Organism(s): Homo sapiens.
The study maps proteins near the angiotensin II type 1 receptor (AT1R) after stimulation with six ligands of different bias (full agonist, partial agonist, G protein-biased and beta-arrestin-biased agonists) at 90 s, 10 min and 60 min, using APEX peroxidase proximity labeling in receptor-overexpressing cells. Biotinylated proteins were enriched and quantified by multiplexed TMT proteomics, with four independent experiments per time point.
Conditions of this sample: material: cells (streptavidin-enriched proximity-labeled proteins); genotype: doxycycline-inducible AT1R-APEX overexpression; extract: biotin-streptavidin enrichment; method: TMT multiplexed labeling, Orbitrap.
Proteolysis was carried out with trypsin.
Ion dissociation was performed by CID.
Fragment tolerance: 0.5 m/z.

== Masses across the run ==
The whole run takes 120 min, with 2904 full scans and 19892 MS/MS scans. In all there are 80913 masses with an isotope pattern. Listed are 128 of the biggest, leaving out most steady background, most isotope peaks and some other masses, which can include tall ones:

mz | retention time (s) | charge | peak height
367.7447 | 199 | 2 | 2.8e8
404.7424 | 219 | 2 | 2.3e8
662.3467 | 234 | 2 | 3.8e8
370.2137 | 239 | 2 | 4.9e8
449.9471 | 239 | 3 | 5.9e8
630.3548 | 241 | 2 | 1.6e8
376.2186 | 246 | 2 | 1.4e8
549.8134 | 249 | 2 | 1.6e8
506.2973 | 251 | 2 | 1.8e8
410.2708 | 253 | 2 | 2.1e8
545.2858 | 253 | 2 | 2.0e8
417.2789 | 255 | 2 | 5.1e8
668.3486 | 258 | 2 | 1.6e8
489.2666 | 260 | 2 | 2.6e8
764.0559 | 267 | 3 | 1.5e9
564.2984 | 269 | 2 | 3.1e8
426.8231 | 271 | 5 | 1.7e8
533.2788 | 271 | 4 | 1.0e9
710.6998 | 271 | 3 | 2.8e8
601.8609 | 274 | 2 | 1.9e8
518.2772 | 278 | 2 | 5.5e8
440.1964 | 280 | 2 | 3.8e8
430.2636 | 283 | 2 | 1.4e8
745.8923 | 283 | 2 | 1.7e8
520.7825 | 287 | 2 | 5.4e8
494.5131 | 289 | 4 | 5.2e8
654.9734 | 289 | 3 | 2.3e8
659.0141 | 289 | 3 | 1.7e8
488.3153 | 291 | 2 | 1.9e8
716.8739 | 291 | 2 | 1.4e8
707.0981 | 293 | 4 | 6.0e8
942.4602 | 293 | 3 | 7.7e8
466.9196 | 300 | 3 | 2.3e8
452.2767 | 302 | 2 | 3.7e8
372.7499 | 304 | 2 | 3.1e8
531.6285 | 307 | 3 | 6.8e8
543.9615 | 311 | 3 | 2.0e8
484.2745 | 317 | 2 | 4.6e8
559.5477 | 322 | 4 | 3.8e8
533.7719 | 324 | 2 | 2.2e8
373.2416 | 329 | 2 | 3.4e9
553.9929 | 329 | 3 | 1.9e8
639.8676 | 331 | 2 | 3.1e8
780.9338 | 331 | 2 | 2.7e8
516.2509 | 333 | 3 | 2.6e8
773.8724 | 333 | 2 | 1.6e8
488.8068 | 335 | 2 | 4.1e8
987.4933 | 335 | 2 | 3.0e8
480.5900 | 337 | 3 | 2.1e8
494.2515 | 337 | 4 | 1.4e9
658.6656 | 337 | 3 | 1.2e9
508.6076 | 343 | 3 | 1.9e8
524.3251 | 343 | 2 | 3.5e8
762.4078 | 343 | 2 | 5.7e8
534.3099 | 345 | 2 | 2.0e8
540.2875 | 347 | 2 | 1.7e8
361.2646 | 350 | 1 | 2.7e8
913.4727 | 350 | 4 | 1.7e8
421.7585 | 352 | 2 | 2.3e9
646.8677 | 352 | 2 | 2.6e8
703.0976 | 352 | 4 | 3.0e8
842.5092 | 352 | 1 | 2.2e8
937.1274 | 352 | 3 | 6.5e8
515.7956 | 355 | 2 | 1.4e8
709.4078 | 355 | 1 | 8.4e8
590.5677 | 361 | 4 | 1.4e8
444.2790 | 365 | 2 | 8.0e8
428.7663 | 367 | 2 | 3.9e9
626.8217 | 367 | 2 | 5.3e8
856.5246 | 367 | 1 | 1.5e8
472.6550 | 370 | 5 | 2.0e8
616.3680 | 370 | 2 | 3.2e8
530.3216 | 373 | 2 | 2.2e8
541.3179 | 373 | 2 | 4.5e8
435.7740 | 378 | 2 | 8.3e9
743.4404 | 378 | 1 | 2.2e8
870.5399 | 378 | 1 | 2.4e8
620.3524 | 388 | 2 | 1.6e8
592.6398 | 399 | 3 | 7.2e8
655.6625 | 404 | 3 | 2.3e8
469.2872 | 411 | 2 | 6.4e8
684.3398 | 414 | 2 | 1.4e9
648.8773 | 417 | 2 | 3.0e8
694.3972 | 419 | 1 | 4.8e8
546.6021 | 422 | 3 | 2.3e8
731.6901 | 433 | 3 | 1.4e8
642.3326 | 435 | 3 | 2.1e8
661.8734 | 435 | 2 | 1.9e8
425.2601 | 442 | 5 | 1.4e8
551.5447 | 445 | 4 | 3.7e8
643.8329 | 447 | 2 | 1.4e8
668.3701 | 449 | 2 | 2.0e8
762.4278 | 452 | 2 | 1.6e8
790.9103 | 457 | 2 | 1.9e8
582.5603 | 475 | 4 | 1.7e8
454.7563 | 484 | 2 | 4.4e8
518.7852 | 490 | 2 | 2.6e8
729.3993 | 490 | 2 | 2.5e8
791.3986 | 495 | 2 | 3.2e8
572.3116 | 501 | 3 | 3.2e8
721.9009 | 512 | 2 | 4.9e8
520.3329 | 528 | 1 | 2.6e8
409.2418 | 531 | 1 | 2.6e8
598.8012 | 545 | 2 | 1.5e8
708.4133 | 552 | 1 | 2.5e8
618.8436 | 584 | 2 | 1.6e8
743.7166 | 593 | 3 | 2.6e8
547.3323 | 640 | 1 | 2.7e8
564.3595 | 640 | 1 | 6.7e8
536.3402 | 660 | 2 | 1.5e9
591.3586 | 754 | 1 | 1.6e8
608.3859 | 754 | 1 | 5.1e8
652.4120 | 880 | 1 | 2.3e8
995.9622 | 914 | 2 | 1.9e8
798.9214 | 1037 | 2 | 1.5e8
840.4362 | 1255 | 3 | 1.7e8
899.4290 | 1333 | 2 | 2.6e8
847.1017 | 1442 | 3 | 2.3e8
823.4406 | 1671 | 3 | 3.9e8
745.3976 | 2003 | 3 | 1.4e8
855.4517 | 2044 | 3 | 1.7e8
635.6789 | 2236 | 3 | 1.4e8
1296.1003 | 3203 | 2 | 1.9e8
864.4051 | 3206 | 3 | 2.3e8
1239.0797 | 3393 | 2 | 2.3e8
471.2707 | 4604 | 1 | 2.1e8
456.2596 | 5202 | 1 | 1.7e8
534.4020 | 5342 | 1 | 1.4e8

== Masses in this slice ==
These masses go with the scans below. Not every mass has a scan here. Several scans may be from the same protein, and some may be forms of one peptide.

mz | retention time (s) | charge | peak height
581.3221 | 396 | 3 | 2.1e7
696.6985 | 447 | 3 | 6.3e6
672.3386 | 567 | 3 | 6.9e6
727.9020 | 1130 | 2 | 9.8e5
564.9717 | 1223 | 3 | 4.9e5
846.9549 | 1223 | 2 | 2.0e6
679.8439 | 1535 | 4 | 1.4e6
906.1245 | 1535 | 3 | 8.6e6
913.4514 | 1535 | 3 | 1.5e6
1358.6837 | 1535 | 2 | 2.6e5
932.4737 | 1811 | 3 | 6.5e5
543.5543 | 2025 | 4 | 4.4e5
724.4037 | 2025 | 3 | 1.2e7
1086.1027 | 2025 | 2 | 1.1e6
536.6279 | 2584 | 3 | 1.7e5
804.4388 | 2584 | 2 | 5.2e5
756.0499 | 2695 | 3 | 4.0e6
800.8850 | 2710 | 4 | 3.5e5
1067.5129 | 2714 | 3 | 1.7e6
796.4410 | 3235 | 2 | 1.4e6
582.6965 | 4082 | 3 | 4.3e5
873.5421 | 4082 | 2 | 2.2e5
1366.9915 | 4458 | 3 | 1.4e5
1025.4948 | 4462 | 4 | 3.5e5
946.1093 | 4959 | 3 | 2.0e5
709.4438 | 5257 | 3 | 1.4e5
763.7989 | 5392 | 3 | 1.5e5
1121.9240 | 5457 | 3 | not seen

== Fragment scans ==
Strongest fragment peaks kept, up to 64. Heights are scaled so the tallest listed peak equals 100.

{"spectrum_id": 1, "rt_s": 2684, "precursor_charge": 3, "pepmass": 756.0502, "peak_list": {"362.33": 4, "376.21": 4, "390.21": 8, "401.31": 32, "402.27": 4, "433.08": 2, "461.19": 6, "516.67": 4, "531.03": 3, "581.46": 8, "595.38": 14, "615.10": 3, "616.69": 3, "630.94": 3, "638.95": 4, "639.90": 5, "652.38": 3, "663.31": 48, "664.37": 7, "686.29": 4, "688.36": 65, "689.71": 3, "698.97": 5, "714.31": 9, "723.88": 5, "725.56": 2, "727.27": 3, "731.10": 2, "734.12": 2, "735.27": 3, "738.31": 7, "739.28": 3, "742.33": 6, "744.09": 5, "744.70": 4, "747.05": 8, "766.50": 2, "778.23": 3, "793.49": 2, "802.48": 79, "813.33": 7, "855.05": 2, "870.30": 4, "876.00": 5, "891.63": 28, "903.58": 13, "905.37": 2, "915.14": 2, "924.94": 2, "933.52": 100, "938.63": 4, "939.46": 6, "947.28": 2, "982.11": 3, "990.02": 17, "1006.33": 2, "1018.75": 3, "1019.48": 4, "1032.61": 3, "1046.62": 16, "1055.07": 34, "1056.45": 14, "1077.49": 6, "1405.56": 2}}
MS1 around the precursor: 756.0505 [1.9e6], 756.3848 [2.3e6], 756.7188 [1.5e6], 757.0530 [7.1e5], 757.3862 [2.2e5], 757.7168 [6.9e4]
Explained peaks:
b1: 390.21
y3: 401.31
y3 13C: 402.27
b2: 461.19
b10++: 595.38
b11++: 630.94
y5: 663.31
y5 13C: 664.37
a5: 686.29
b12++: 688.36
y12++: 698.97
b5: 714.31
y13++: 727.27
b14++: 802.48
b6: 813.33
y16++: 855.05
b15++: 876.00
y7: 891.63
y17++: 903.58
b16++: 933.52
b17++: 990.02
b18++: 1046.62
y9: 1077.49
Possible identities:
#1 [TMT6plex]-C[Carbamidomethyl]APGVVGPAEADIDFDIIR with a sodium ion in place of a proton (+21.982 Da) (unlocalised) | 90%

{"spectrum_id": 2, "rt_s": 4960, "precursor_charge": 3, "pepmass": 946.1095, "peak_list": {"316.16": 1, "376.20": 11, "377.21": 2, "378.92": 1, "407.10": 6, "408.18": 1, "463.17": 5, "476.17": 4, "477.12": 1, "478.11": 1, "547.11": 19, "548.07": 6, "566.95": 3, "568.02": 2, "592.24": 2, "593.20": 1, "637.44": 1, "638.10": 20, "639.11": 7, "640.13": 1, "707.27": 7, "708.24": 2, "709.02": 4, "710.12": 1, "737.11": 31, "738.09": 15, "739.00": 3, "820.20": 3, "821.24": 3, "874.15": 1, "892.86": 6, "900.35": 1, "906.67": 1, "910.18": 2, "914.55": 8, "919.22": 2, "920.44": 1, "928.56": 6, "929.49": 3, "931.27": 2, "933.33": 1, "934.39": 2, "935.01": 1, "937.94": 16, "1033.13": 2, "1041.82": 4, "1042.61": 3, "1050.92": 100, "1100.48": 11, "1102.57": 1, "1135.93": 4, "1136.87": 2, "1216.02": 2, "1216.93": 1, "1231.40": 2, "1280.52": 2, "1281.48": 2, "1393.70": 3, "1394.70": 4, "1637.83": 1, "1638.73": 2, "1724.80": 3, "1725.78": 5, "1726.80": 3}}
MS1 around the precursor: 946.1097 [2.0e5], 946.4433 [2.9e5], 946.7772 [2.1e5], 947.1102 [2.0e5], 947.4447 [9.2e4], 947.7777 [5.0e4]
Explained peaks:
y1: 376.20
y1 13C: 377.21
b3: 407.10
b3 13C: 408.18
y2: 463.17
b9++: 547.11
b4: 566.95
y3: 592.24
b5: 638.10
b5 13C: 639.11
y4: 707.27
y4 13C: 708.24
b6: 737.11
b6 13C: 738.09
y13-H2O++: 928.56
y13++: 937.94
y15++: 1050.92
y16++: 1100.48
y17++: 1135.93
y18++: 1216.02
b20++: 1231.40
Possible identities:
#1 [Acetyl]-GC[Carbamidomethyl]FC[Carbamidomethyl]AVPEEFYC[Carbamidomethyl]EVLLLDESK[TMT6plex] | 99%

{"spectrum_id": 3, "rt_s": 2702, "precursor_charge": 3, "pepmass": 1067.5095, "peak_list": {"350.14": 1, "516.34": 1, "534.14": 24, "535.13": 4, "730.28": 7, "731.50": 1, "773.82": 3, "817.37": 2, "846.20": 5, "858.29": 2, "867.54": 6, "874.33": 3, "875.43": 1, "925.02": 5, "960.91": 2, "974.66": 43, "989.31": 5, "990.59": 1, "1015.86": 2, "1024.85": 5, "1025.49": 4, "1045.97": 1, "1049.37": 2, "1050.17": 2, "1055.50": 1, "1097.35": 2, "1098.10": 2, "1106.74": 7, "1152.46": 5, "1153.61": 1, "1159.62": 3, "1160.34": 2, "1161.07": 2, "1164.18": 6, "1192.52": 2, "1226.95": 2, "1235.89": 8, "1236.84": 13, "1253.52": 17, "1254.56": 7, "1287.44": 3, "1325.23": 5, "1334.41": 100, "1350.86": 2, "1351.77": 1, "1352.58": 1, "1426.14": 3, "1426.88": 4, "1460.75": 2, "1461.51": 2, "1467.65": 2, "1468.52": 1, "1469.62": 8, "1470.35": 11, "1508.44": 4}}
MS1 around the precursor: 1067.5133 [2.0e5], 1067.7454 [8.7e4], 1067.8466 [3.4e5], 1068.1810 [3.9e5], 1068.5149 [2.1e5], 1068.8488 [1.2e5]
Explained peaks:
y5: 534.14
y5 13C: 535.13
y7: 730.28
b13++: 867.54
y9: 874.33
y9 13C: 875.43
b14++: 925.02
b15++: 974.66
y10: 989.31
b16++: 1024.85
b17++: 1106.74
y11: 1152.46
y11 13C: 1153.61
b18++: 1164.18
b19++: 1192.52
b20++: 1235.89
y12: 1253.52
y12 13C: 1254.56
b22-H2O++: 1325.23
b22++: 1334.41
y13: 1352.58
b24++: 1426.14
b25++: 1469.62
Possible identities:
#1 [TMT6plex]-VEYTPYEEGLHSVDVTYDGSPVPSSPF | 90%

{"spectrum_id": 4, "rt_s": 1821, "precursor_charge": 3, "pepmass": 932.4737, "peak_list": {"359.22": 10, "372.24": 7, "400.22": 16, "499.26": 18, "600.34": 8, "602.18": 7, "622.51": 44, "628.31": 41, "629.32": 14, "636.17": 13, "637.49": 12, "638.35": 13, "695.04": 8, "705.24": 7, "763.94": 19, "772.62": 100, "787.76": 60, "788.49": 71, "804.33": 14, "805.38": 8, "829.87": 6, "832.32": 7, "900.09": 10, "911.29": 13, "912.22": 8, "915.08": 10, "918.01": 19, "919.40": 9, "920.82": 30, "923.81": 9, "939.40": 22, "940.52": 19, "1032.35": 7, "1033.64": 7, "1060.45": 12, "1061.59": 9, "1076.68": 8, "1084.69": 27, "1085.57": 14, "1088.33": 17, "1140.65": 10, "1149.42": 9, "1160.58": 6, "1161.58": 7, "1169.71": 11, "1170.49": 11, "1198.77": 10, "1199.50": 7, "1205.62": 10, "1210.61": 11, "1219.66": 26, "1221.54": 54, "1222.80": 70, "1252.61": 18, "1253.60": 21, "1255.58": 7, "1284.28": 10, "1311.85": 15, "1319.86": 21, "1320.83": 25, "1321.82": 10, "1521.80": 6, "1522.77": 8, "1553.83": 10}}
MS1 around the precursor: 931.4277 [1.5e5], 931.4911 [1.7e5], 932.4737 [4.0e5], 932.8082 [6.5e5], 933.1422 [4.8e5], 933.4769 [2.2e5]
Explained peaks: none made
Possible identities: not identified

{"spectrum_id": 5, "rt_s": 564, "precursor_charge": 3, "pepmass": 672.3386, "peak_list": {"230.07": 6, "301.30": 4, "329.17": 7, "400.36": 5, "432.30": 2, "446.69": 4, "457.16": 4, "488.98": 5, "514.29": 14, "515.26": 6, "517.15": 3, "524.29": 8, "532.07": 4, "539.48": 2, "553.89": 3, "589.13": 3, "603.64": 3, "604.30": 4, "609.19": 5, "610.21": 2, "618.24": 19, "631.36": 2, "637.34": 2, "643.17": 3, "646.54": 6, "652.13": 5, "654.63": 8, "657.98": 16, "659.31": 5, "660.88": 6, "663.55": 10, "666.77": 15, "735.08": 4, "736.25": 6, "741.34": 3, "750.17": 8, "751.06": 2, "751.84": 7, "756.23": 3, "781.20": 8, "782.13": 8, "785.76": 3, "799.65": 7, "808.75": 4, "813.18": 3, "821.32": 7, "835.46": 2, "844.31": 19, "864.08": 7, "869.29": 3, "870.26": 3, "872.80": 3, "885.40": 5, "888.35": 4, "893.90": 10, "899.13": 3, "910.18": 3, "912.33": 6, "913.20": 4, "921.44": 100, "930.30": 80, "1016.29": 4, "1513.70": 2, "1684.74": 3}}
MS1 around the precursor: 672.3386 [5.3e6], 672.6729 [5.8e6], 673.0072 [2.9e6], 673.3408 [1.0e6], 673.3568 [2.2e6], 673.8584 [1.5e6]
Explained peaks:
a1: 301.30
b1: 329.17
b2: 400.36
b3: 514.29
b3 13C: 515.26
b10++: 618.24
b12++: 750.17
y6: 781.20
y15++: 844.31
b7: 869.29
b15++: 921.44
Possible identities:
#1 [TMT6plex]-VANPSGNLTETYVQDR plus a sodium ion in place of a proton (+21.982 Da), site not determined | 40%

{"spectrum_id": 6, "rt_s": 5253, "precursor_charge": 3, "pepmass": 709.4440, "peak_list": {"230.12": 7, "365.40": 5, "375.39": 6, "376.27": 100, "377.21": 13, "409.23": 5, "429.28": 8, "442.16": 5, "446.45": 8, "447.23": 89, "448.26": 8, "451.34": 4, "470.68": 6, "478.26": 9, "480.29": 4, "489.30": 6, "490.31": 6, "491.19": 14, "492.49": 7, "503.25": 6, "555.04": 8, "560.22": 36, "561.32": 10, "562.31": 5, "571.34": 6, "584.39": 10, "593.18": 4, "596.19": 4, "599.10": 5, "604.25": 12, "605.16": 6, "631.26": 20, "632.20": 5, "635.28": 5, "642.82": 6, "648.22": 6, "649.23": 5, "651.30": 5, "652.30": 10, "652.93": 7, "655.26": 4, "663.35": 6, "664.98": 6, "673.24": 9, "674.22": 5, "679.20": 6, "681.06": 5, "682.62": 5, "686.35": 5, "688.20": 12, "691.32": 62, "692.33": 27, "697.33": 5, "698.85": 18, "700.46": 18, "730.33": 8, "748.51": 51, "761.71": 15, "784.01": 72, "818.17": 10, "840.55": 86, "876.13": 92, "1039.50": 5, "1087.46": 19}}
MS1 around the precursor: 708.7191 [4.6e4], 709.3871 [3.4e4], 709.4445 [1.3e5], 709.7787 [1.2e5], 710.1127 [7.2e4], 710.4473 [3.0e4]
Explained peaks:
y1: 376.27
y1 13C: 377.21
b2: 442.16
y2: 447.23
y2 13C: 448.26
y3: 560.22
y3 13C: 561.32
y4: 631.26
y4 13C: 632.20
b11++: 698.85
y5: 730.33
b12++: 748.51
b13++: 784.01
b14++: 840.55
b15++: 876.13
y8: 1039.50
b8: 1087.46
Possible identities:
#1 [TMT6plex]-LVPAC[Carbamidomethyl]IGFPVLVALAK[TMT6plex] | 99%

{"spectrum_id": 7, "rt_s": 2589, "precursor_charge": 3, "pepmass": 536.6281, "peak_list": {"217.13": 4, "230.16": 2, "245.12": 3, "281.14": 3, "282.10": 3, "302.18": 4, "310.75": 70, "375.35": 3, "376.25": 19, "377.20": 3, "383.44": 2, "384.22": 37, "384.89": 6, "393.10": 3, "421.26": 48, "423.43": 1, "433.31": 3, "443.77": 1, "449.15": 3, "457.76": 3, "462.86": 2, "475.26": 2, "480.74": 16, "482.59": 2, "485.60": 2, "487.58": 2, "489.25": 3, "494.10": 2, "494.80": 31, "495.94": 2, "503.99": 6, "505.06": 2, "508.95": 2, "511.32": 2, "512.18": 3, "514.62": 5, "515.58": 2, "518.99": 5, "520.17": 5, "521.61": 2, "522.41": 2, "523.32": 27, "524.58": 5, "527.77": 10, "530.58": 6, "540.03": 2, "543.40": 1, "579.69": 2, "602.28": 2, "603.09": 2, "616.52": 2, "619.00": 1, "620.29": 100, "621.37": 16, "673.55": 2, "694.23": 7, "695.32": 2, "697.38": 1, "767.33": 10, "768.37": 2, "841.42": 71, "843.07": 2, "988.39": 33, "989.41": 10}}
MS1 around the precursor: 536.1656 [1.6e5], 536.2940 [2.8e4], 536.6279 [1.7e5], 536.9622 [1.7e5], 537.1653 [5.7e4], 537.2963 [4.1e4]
Explained peaks:
y3++: 310.75
y1: 376.25
y1 13C: 377.20
y4++: 384.22
b1: 393.10
b5++: 421.26
y5++: 457.76
b6++: 494.80
a2: 512.18
y2: 523.32
y3: 620.29
y3 13C: 621.37
b4: 694.23
b4 13C: 695.32
y4: 767.33
y4 13C: 768.37
b5: 841.42
b6: 988.39
b6 13C: 989.41
Possible identities:
#1 [TMT6plex]-YFPGM[Oxidation]FPFK[TMT6plex] | 99%

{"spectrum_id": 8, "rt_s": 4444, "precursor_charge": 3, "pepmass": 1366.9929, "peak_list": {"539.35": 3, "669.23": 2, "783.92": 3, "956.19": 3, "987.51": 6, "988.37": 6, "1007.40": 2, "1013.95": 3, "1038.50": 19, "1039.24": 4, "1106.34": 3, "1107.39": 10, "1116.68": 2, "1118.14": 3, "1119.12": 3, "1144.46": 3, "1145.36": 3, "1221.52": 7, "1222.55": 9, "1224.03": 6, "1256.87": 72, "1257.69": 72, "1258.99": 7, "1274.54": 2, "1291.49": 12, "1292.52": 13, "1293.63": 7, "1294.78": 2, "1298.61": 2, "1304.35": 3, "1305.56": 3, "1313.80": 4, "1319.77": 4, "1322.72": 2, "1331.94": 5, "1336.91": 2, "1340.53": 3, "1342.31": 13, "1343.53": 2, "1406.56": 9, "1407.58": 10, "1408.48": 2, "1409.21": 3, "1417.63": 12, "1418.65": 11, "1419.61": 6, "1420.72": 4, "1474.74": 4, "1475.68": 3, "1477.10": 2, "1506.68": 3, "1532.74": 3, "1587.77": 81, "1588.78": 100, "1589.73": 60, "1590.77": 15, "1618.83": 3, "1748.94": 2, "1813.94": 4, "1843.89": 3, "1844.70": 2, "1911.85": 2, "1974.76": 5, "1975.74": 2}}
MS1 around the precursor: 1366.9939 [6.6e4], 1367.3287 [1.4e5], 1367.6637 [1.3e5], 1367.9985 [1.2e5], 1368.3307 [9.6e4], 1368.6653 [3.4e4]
Explained peaks:
y17++: 987.51
y22++: 1256.87
y11-NH3: 1274.54
y11: 1291.49
y12: 1406.56
y12 13C: 1407.58
b10: 1417.63
b10 13C: 1418.65
b11: 1474.74
b11 13C: 1475.68
b12: 1587.77
y14: 1618.83
b15: 1911.85
Possible identities:
#1 [TMT6plex]-EAMQQADDWLGIPQVITPEEIVDPNVDEHSVMTY | 90%

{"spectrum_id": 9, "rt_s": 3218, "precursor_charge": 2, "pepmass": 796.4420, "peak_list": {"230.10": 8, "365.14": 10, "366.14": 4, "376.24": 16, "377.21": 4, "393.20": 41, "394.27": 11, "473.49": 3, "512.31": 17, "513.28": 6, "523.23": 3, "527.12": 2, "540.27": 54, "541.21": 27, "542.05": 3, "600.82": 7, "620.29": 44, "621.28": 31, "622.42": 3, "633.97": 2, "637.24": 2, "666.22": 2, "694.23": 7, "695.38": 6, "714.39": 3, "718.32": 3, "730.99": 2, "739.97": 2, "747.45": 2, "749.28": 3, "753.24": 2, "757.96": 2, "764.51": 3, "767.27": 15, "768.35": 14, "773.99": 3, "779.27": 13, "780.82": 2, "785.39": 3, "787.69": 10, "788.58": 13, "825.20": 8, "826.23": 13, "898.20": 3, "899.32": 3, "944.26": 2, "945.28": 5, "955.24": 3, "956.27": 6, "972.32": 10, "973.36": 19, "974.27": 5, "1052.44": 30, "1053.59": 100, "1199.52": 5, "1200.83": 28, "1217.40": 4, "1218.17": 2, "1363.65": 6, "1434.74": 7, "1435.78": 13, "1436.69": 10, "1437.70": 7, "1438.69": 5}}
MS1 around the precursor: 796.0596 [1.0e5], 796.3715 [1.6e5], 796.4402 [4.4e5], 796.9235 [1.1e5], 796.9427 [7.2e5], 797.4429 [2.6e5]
Compared with scan 7, this peptide measures about 15.99 Da lighter. The peaks in common include that scan's b1, b4, y1, y2, y3 and y4. Moved by the same mass: that scan's b5 to 825.20, b6 to 972.32.
Explained peaks:
a1: 365.14
y1: 376.24
y1 13C: 377.21
b1: 393.20
b1 13C: 394.27
a2: 512.31
y2: 523.23
b2: 540.27
y3: 620.29
b3: 637.24
a4: 666.22
b4: 694.23
y4-H2O: 749.28
y4: 767.27
b5: 825.20
b6: 972.32
y7: 1052.44
y8: 1199.52
Possible identities:
#1 [TMT6plex]-YFPGMFPFK[TMT6plex] | 99%

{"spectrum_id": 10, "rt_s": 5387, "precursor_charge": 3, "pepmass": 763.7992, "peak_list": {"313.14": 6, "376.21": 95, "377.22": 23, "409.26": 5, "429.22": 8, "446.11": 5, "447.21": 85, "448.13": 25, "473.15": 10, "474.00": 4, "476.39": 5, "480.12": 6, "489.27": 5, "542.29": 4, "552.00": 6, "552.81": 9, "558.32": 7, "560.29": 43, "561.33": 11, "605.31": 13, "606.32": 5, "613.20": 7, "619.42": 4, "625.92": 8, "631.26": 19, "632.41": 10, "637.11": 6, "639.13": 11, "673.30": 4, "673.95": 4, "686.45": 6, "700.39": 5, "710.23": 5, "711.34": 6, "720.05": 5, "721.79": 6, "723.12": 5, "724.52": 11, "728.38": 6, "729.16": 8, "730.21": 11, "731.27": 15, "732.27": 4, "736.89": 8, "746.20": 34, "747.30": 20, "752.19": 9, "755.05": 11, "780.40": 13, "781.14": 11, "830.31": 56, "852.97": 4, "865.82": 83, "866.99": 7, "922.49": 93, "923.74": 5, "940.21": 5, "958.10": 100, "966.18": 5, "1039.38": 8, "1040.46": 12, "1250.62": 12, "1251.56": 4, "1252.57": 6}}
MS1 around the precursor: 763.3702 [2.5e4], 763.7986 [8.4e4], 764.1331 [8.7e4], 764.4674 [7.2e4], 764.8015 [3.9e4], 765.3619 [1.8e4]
Against scan 6, the neutral mass is about 163.07 Da heavier. The peaks in common include scan 6's y1, y2, y3 and y4. Shifted by that mass, divided by the ion's charge: that scan's b2 to 605.31 (b3 here), b8 to 1250.62 (b9 here), b11++ to 780.40 (b12++ here), b12++ to 830.31 (b13++ here), b13++ to 865.82 (b14++ here).
Explained peaks:
y1: 376.21
y1 13C: 377.22
y2-H2O: 429.22
y2: 447.21
y2 13C: 448.13
y3-H2O: 542.29
b8++: 552.81
y3: 560.29
y3 13C: 561.33
b3: 605.31
b3 13C: 606.32
b9++: 625.92
y4: 631.26
y4 13C: 632.41
b12++: 780.40
b13++: 830.31
b14++: 865.82
b15++: 922.49
b9: 1250.62
b9 13C: 1251.56
Possible identities:
#1 [TMT6plex]-YLVPAC[Carbamidomethyl]IGFPVLVALAK[TMT6plex] | 90%

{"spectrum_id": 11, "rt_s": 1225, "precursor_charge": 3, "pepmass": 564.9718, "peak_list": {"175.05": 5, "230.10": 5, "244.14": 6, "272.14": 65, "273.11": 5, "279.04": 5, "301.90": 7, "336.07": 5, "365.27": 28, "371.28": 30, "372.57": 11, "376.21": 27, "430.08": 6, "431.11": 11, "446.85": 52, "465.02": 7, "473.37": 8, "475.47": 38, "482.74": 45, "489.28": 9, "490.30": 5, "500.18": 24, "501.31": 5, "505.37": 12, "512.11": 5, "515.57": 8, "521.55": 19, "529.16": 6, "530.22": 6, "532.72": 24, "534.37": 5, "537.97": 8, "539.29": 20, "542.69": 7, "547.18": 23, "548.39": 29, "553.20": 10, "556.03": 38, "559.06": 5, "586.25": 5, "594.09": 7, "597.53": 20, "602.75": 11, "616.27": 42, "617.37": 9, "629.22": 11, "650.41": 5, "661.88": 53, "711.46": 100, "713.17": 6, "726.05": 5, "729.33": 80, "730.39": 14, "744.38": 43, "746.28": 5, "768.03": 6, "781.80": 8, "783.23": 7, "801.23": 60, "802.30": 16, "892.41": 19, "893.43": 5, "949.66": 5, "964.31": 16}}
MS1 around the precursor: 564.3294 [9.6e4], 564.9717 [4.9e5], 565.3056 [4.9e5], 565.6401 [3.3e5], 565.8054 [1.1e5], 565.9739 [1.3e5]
Explained peaks:
y1: 175.05
y2: 272.14
b5++: 365.27
y3: 371.28
y6++: 372.57
b2: 430.08
b6++: 446.85
b7++: 475.47
y8++: 482.74
a3: 489.28
y4: 500.18
y4 13C: 501.31
y9-H2O++: 530.22
b8++: 532.72
y9++: 539.29
b9++: 597.53
b4: 616.27
b4 13C: 617.37
y5: 629.22
b10++: 661.88
b11++: 711.46
b5: 729.33
b5 13C: 730.39
y6: 744.38
y7-H2O: 783.23
y7: 801.23
y7 13C: 802.30
b6: 892.41
b6 13C: 893.43
y8: 964.31
Possible identities:
#1 [TMT6plex]-SISVLYGDEEVPR | 99%

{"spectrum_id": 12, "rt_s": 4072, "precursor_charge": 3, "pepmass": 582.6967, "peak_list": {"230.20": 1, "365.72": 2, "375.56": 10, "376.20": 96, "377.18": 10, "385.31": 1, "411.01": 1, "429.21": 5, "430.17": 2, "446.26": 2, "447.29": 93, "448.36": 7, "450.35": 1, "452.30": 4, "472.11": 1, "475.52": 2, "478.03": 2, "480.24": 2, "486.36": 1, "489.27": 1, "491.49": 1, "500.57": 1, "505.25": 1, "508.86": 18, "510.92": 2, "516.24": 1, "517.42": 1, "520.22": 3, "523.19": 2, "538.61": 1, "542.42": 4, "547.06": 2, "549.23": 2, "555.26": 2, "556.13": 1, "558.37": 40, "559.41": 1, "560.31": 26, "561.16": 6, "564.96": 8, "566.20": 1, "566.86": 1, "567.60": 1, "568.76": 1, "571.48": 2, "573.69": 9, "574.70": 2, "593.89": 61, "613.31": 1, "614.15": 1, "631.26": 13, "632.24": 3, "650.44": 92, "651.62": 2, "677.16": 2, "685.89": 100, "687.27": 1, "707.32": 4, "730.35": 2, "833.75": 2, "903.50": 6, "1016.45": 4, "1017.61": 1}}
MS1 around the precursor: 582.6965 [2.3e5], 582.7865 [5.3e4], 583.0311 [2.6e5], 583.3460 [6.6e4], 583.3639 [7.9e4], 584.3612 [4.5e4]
Relative to scan 6, the neutral mass is about 380.24 Da lighter. Recurring here: scan 6's y1, y2, y3, y4 and y5. Moved by the same mass, divided by the ion's charge: scan 6's b8 to 707.32 (b4 here), b11++ to 508.86 (b7++ here), b12++ to 558.37 (b8++ here), b14++ to 650.44 (b10++ here), b15++ to 685.89 (b11++ here).
Explained peaks:
y1: 376.20
y1 13C: 377.18
y2-H2O: 429.21
y2-H2O 13C: 430.17
y2: 447.29
y2 13C: 448.36
b6++: 452.30
b7++: 508.86
y8++: 520.22
b8++: 558.37
y3: 560.31
y3 13C: 561.16
y9++ or b9++: 593.89
y4: 631.26
y4 13C: 632.24
b10++: 650.44
b11++: 685.89
b4: 707.32
y5: 730.35
b6: 903.50
b7: 1016.45
b7 13C: 1017.61
Possible identities:
#1 [TMT6plex]-C[Carbamidomethyl]IGFPVLVALAK[TMT6plex] | 99%

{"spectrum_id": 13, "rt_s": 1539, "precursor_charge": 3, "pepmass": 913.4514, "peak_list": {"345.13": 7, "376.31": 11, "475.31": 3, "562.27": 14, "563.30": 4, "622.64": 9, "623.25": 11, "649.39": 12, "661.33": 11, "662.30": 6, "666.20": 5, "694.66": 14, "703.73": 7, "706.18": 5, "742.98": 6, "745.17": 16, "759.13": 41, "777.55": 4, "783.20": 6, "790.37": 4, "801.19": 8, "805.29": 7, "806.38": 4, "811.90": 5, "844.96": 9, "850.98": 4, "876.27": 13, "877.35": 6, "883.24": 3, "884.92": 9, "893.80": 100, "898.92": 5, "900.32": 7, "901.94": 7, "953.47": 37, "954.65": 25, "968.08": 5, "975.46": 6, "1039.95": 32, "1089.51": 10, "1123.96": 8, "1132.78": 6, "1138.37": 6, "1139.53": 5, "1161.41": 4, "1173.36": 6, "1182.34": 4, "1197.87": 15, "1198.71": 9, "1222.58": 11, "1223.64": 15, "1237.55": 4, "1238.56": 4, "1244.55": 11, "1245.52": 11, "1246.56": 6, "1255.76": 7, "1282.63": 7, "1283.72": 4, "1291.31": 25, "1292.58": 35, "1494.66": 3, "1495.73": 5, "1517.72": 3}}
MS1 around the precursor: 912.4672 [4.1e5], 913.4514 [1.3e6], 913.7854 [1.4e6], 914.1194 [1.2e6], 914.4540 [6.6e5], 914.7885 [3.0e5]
Explained peaks: none made
Possible identities: unknown

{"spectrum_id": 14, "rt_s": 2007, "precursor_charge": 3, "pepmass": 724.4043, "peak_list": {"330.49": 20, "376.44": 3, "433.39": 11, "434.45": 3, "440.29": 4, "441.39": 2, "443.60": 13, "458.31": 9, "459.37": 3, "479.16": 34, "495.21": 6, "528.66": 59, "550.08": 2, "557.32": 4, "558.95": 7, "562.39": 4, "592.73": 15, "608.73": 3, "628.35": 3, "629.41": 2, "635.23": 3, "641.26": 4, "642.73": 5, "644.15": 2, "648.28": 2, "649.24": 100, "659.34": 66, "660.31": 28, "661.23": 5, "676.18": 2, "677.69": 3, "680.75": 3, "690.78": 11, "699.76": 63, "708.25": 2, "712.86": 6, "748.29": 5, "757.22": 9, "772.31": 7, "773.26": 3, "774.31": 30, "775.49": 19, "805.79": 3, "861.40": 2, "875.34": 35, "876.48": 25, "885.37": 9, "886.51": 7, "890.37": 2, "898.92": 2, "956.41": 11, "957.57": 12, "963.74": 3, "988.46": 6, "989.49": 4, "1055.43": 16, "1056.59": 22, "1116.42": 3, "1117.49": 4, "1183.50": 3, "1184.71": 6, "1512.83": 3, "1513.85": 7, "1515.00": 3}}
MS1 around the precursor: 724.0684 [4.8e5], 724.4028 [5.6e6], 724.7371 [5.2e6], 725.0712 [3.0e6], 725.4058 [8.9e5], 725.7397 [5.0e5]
Explained peaks:
y4++ or b5++: 330.49
y2: 433.39
y2 13C: 434.45
b8++: 479.16
b9++: 528.66
y8++: 558.95
b10++: 592.73
y9++: 608.73
b11++: 649.24
y4: 659.34
y4 13C: 660.31
b12-H2O++ or b12-NH3++: 690.78
b12++: 699.76
b6: 772.31
b6 13C: 773.26
y5: 774.31
y5 13C: 775.49
y6: 875.34
y6 13C: 876.48
b7: 885.37
b8: 956.41
y7: 988.46
y7 13C: 989.49
b9: 1055.43
y8: 1116.42
b10: 1183.50
y12: 1512.83
Possible identities:
#1 [TMT6plex]-DAGEGLLAVQITDPEGK[TMT6plex] | 99%

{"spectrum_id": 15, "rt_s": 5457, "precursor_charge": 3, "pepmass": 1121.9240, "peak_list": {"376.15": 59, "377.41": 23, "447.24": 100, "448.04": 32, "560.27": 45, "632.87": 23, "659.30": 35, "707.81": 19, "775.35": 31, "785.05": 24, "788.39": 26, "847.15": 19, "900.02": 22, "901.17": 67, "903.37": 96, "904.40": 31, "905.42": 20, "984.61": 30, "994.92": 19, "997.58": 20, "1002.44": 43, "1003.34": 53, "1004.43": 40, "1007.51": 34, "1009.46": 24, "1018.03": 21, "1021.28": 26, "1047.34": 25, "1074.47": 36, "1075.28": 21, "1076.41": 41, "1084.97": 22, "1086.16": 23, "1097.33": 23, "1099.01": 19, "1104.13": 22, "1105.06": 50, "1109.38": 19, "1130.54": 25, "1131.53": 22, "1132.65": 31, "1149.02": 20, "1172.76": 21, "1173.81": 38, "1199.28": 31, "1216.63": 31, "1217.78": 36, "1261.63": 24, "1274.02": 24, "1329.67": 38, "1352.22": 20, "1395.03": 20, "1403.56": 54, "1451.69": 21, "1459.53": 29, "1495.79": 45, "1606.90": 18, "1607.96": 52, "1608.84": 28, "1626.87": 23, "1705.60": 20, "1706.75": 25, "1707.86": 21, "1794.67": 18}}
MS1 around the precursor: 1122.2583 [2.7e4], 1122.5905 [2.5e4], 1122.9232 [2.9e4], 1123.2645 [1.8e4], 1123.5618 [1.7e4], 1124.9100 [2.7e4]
Explained peaks:
y1: 376.15
y2: 447.24
y3: 560.27
y4: 659.30
y6: 903.37
y6 13C: 904.40
y16++: 994.92
y7: 1002.44
b16++: 1018.03
b17++: 1074.47
b8: 1130.54
b8 13C: 1131.53
y9: 1216.63
b9: 1261.63
y10: 1329.67
b11-H2O or b24++: 1459.53
b13: 1705.60
b13 13C: 1706.75
Possible identities:
#1 [TMT6plex]-EDIAEITEMDTEVSNQITLVEDVLAK[TMT6plex] | 99%

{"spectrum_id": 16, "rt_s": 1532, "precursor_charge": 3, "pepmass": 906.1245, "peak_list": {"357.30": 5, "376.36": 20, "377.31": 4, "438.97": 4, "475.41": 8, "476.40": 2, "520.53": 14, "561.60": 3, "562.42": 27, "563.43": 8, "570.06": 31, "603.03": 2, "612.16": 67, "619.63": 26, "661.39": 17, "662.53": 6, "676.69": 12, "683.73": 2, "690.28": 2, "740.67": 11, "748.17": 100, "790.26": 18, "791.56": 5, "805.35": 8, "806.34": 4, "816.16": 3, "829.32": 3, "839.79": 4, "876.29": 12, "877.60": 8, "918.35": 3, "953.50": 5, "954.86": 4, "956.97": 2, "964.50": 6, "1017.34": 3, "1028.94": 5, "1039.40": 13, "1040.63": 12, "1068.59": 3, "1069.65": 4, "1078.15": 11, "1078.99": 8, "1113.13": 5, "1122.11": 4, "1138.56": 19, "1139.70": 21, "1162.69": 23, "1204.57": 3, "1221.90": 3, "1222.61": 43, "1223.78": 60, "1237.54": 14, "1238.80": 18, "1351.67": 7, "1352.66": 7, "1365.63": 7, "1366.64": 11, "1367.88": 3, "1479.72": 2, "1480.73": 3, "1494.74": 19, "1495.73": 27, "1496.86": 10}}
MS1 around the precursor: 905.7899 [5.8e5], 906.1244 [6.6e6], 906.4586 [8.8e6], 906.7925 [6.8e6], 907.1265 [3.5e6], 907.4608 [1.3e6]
Explained peaks:
y1: 376.36
y1 13C: 377.31
y2: 475.41
y2 13C: 476.40
y3: 562.42
y3 13C: 563.43
b9++: 570.06
y9++: 612.16
b10++: 619.63
y4: 661.39
y4 13C: 662.53
y10++: 676.69
y11++: 740.67
b12++: 748.17
y5 or y12++: 790.26
b6: 805.35
b6 13C: 806.34
b7: 876.29
y6: 953.50
b16-H2O++: 954.86
b8: 1039.40
y7: 1068.59
b18++: 1078.15
b9: 1138.56
y9-H2O: 1204.57
y9: 1222.61
b10: 1237.54
y10: 1351.67
y10 13C: 1352.66
b11: 1365.63
y11: 1479.72
b12: 1494.74
Possible identities:
#1 [TMT6plex]-DGSC[Carbamidomethyl]GVAYVVQEPGDYEVSVK[TMT6plex] | 99%

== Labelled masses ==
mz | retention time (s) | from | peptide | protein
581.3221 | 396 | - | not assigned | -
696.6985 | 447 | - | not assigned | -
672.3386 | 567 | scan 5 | [TMT6plex]-VANPSGNLTETYVQDR with a sodium ion in place of a proton (+21.982 Da); the site is not settled (only a guess) | FLNA, if the peptide is right
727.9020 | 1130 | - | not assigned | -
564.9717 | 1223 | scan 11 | [TMT6plex]-SISVLYGDEEVPR | FLNA
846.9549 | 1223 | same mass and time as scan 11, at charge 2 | [TMT6plex]-SISVLYGDEEVPR | FLNA
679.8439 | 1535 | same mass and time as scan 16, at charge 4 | [TMT6plex]-DGSC[Carbamidomethyl]GVAYVVQEPGDYEVSVK[TMT6plex] | FLNA
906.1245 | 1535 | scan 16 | [TMT6plex]-DGSC[Carbamidomethyl]GVAYVVQEPGDYEVSVK[TMT6plex] | FLNA
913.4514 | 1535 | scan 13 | not assigned | -
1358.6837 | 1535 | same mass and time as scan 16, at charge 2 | [TMT6plex]-DGSC[Carbamidomethyl]GVAYVVQEPGDYEVSVK[TMT6plex] | FLNA
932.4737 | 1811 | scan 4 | not assigned | -
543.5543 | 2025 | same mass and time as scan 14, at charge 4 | [TMT6plex]-DAGEGLLAVQITDPEGK[TMT6plex] | FLNA
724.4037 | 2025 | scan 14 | [TMT6plex]-DAGEGLLAVQITDPEGK[TMT6plex] | FLNA
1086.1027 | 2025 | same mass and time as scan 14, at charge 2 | [TMT6plex]-DAGEGLLAVQITDPEGK[TMT6plex] | FLNA
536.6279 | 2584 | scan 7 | [TMT6plex]-YFPGM[Oxidation]FPFK[TMT6plex] | SCARB1
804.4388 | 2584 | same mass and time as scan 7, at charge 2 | [TMT6plex]-YFPGM[Oxidation]FPFK[TMT6plex] | SCARB1
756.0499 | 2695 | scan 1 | [TMT6plex]-C[Carbamidomethyl]APGVVGPAEADIDFDIIR and a sodium ion in place of a proton (+21.982 Da), position not fixed by the fragments | FLNA
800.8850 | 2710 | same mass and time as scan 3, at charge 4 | [TMT6plex]-VEYTPYEEGLHSVDVTYDGSPVPSSPF | FLNA
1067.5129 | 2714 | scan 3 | [TMT6plex]-VEYTPYEEGLHSVDVTYDGSPVPSSPF | FLNA
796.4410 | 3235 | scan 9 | [TMT6plex]-YFPGMFPFK[TMT6plex] | SCARB1
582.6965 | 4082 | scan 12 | [TMT6plex]-C[Carbamidomethyl]IGFPVLVALAK[TMT6plex] | HM13
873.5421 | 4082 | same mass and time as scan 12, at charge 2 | [TMT6plex]-C[Carbamidomethyl]IGFPVLVALAK[TMT6plex] | HM13
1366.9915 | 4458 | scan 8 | [TMT6plex]-EAMQQADDWLGIPQVITPEEIVDPNVDEHSVMTY | FLNA
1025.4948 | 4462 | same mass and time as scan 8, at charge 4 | [TMT6plex]-EAMQQADDWLGIPQVITPEEIVDPNVDEHSVMTY | FLNA
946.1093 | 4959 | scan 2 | [Acetyl]-GC[Carbamidomethyl]FC[Carbamidomethyl]AVPEEFYC[Carbamidomethyl]EVLLLDESK[TMT6plex] | EPB41L4A
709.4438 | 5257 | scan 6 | [TMT6plex]-LVPAC[Carbamidomethyl]IGFPVLVALAK[TMT6plex] | HM13
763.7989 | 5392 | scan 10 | [TMT6plex]-YLVPAC[Carbamidomethyl]IGFPVLVALAK[TMT6plex] | HM13
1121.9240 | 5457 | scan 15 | [TMT6plex]-EDIAEITEMDTEVSNQITLVEDVLAK[TMT6plex] | SVIL

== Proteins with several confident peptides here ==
- Scans 1, 3, 8, 11, 14 and 16: 6 peptides of Filamin-A (FLNA, P21333). These scans cover residues 227-260, 810-828, 1319-1345, 1520-1532, 1574-1590 and 2290-2310 of its 2647 residues. Scan 5 may belong here too.
- Scans 6, 10 and 12: 3 peptides of Signal peptide peptidase (HM13, Q8TCT9). These scans cover residues 321-337 of its 377 residues.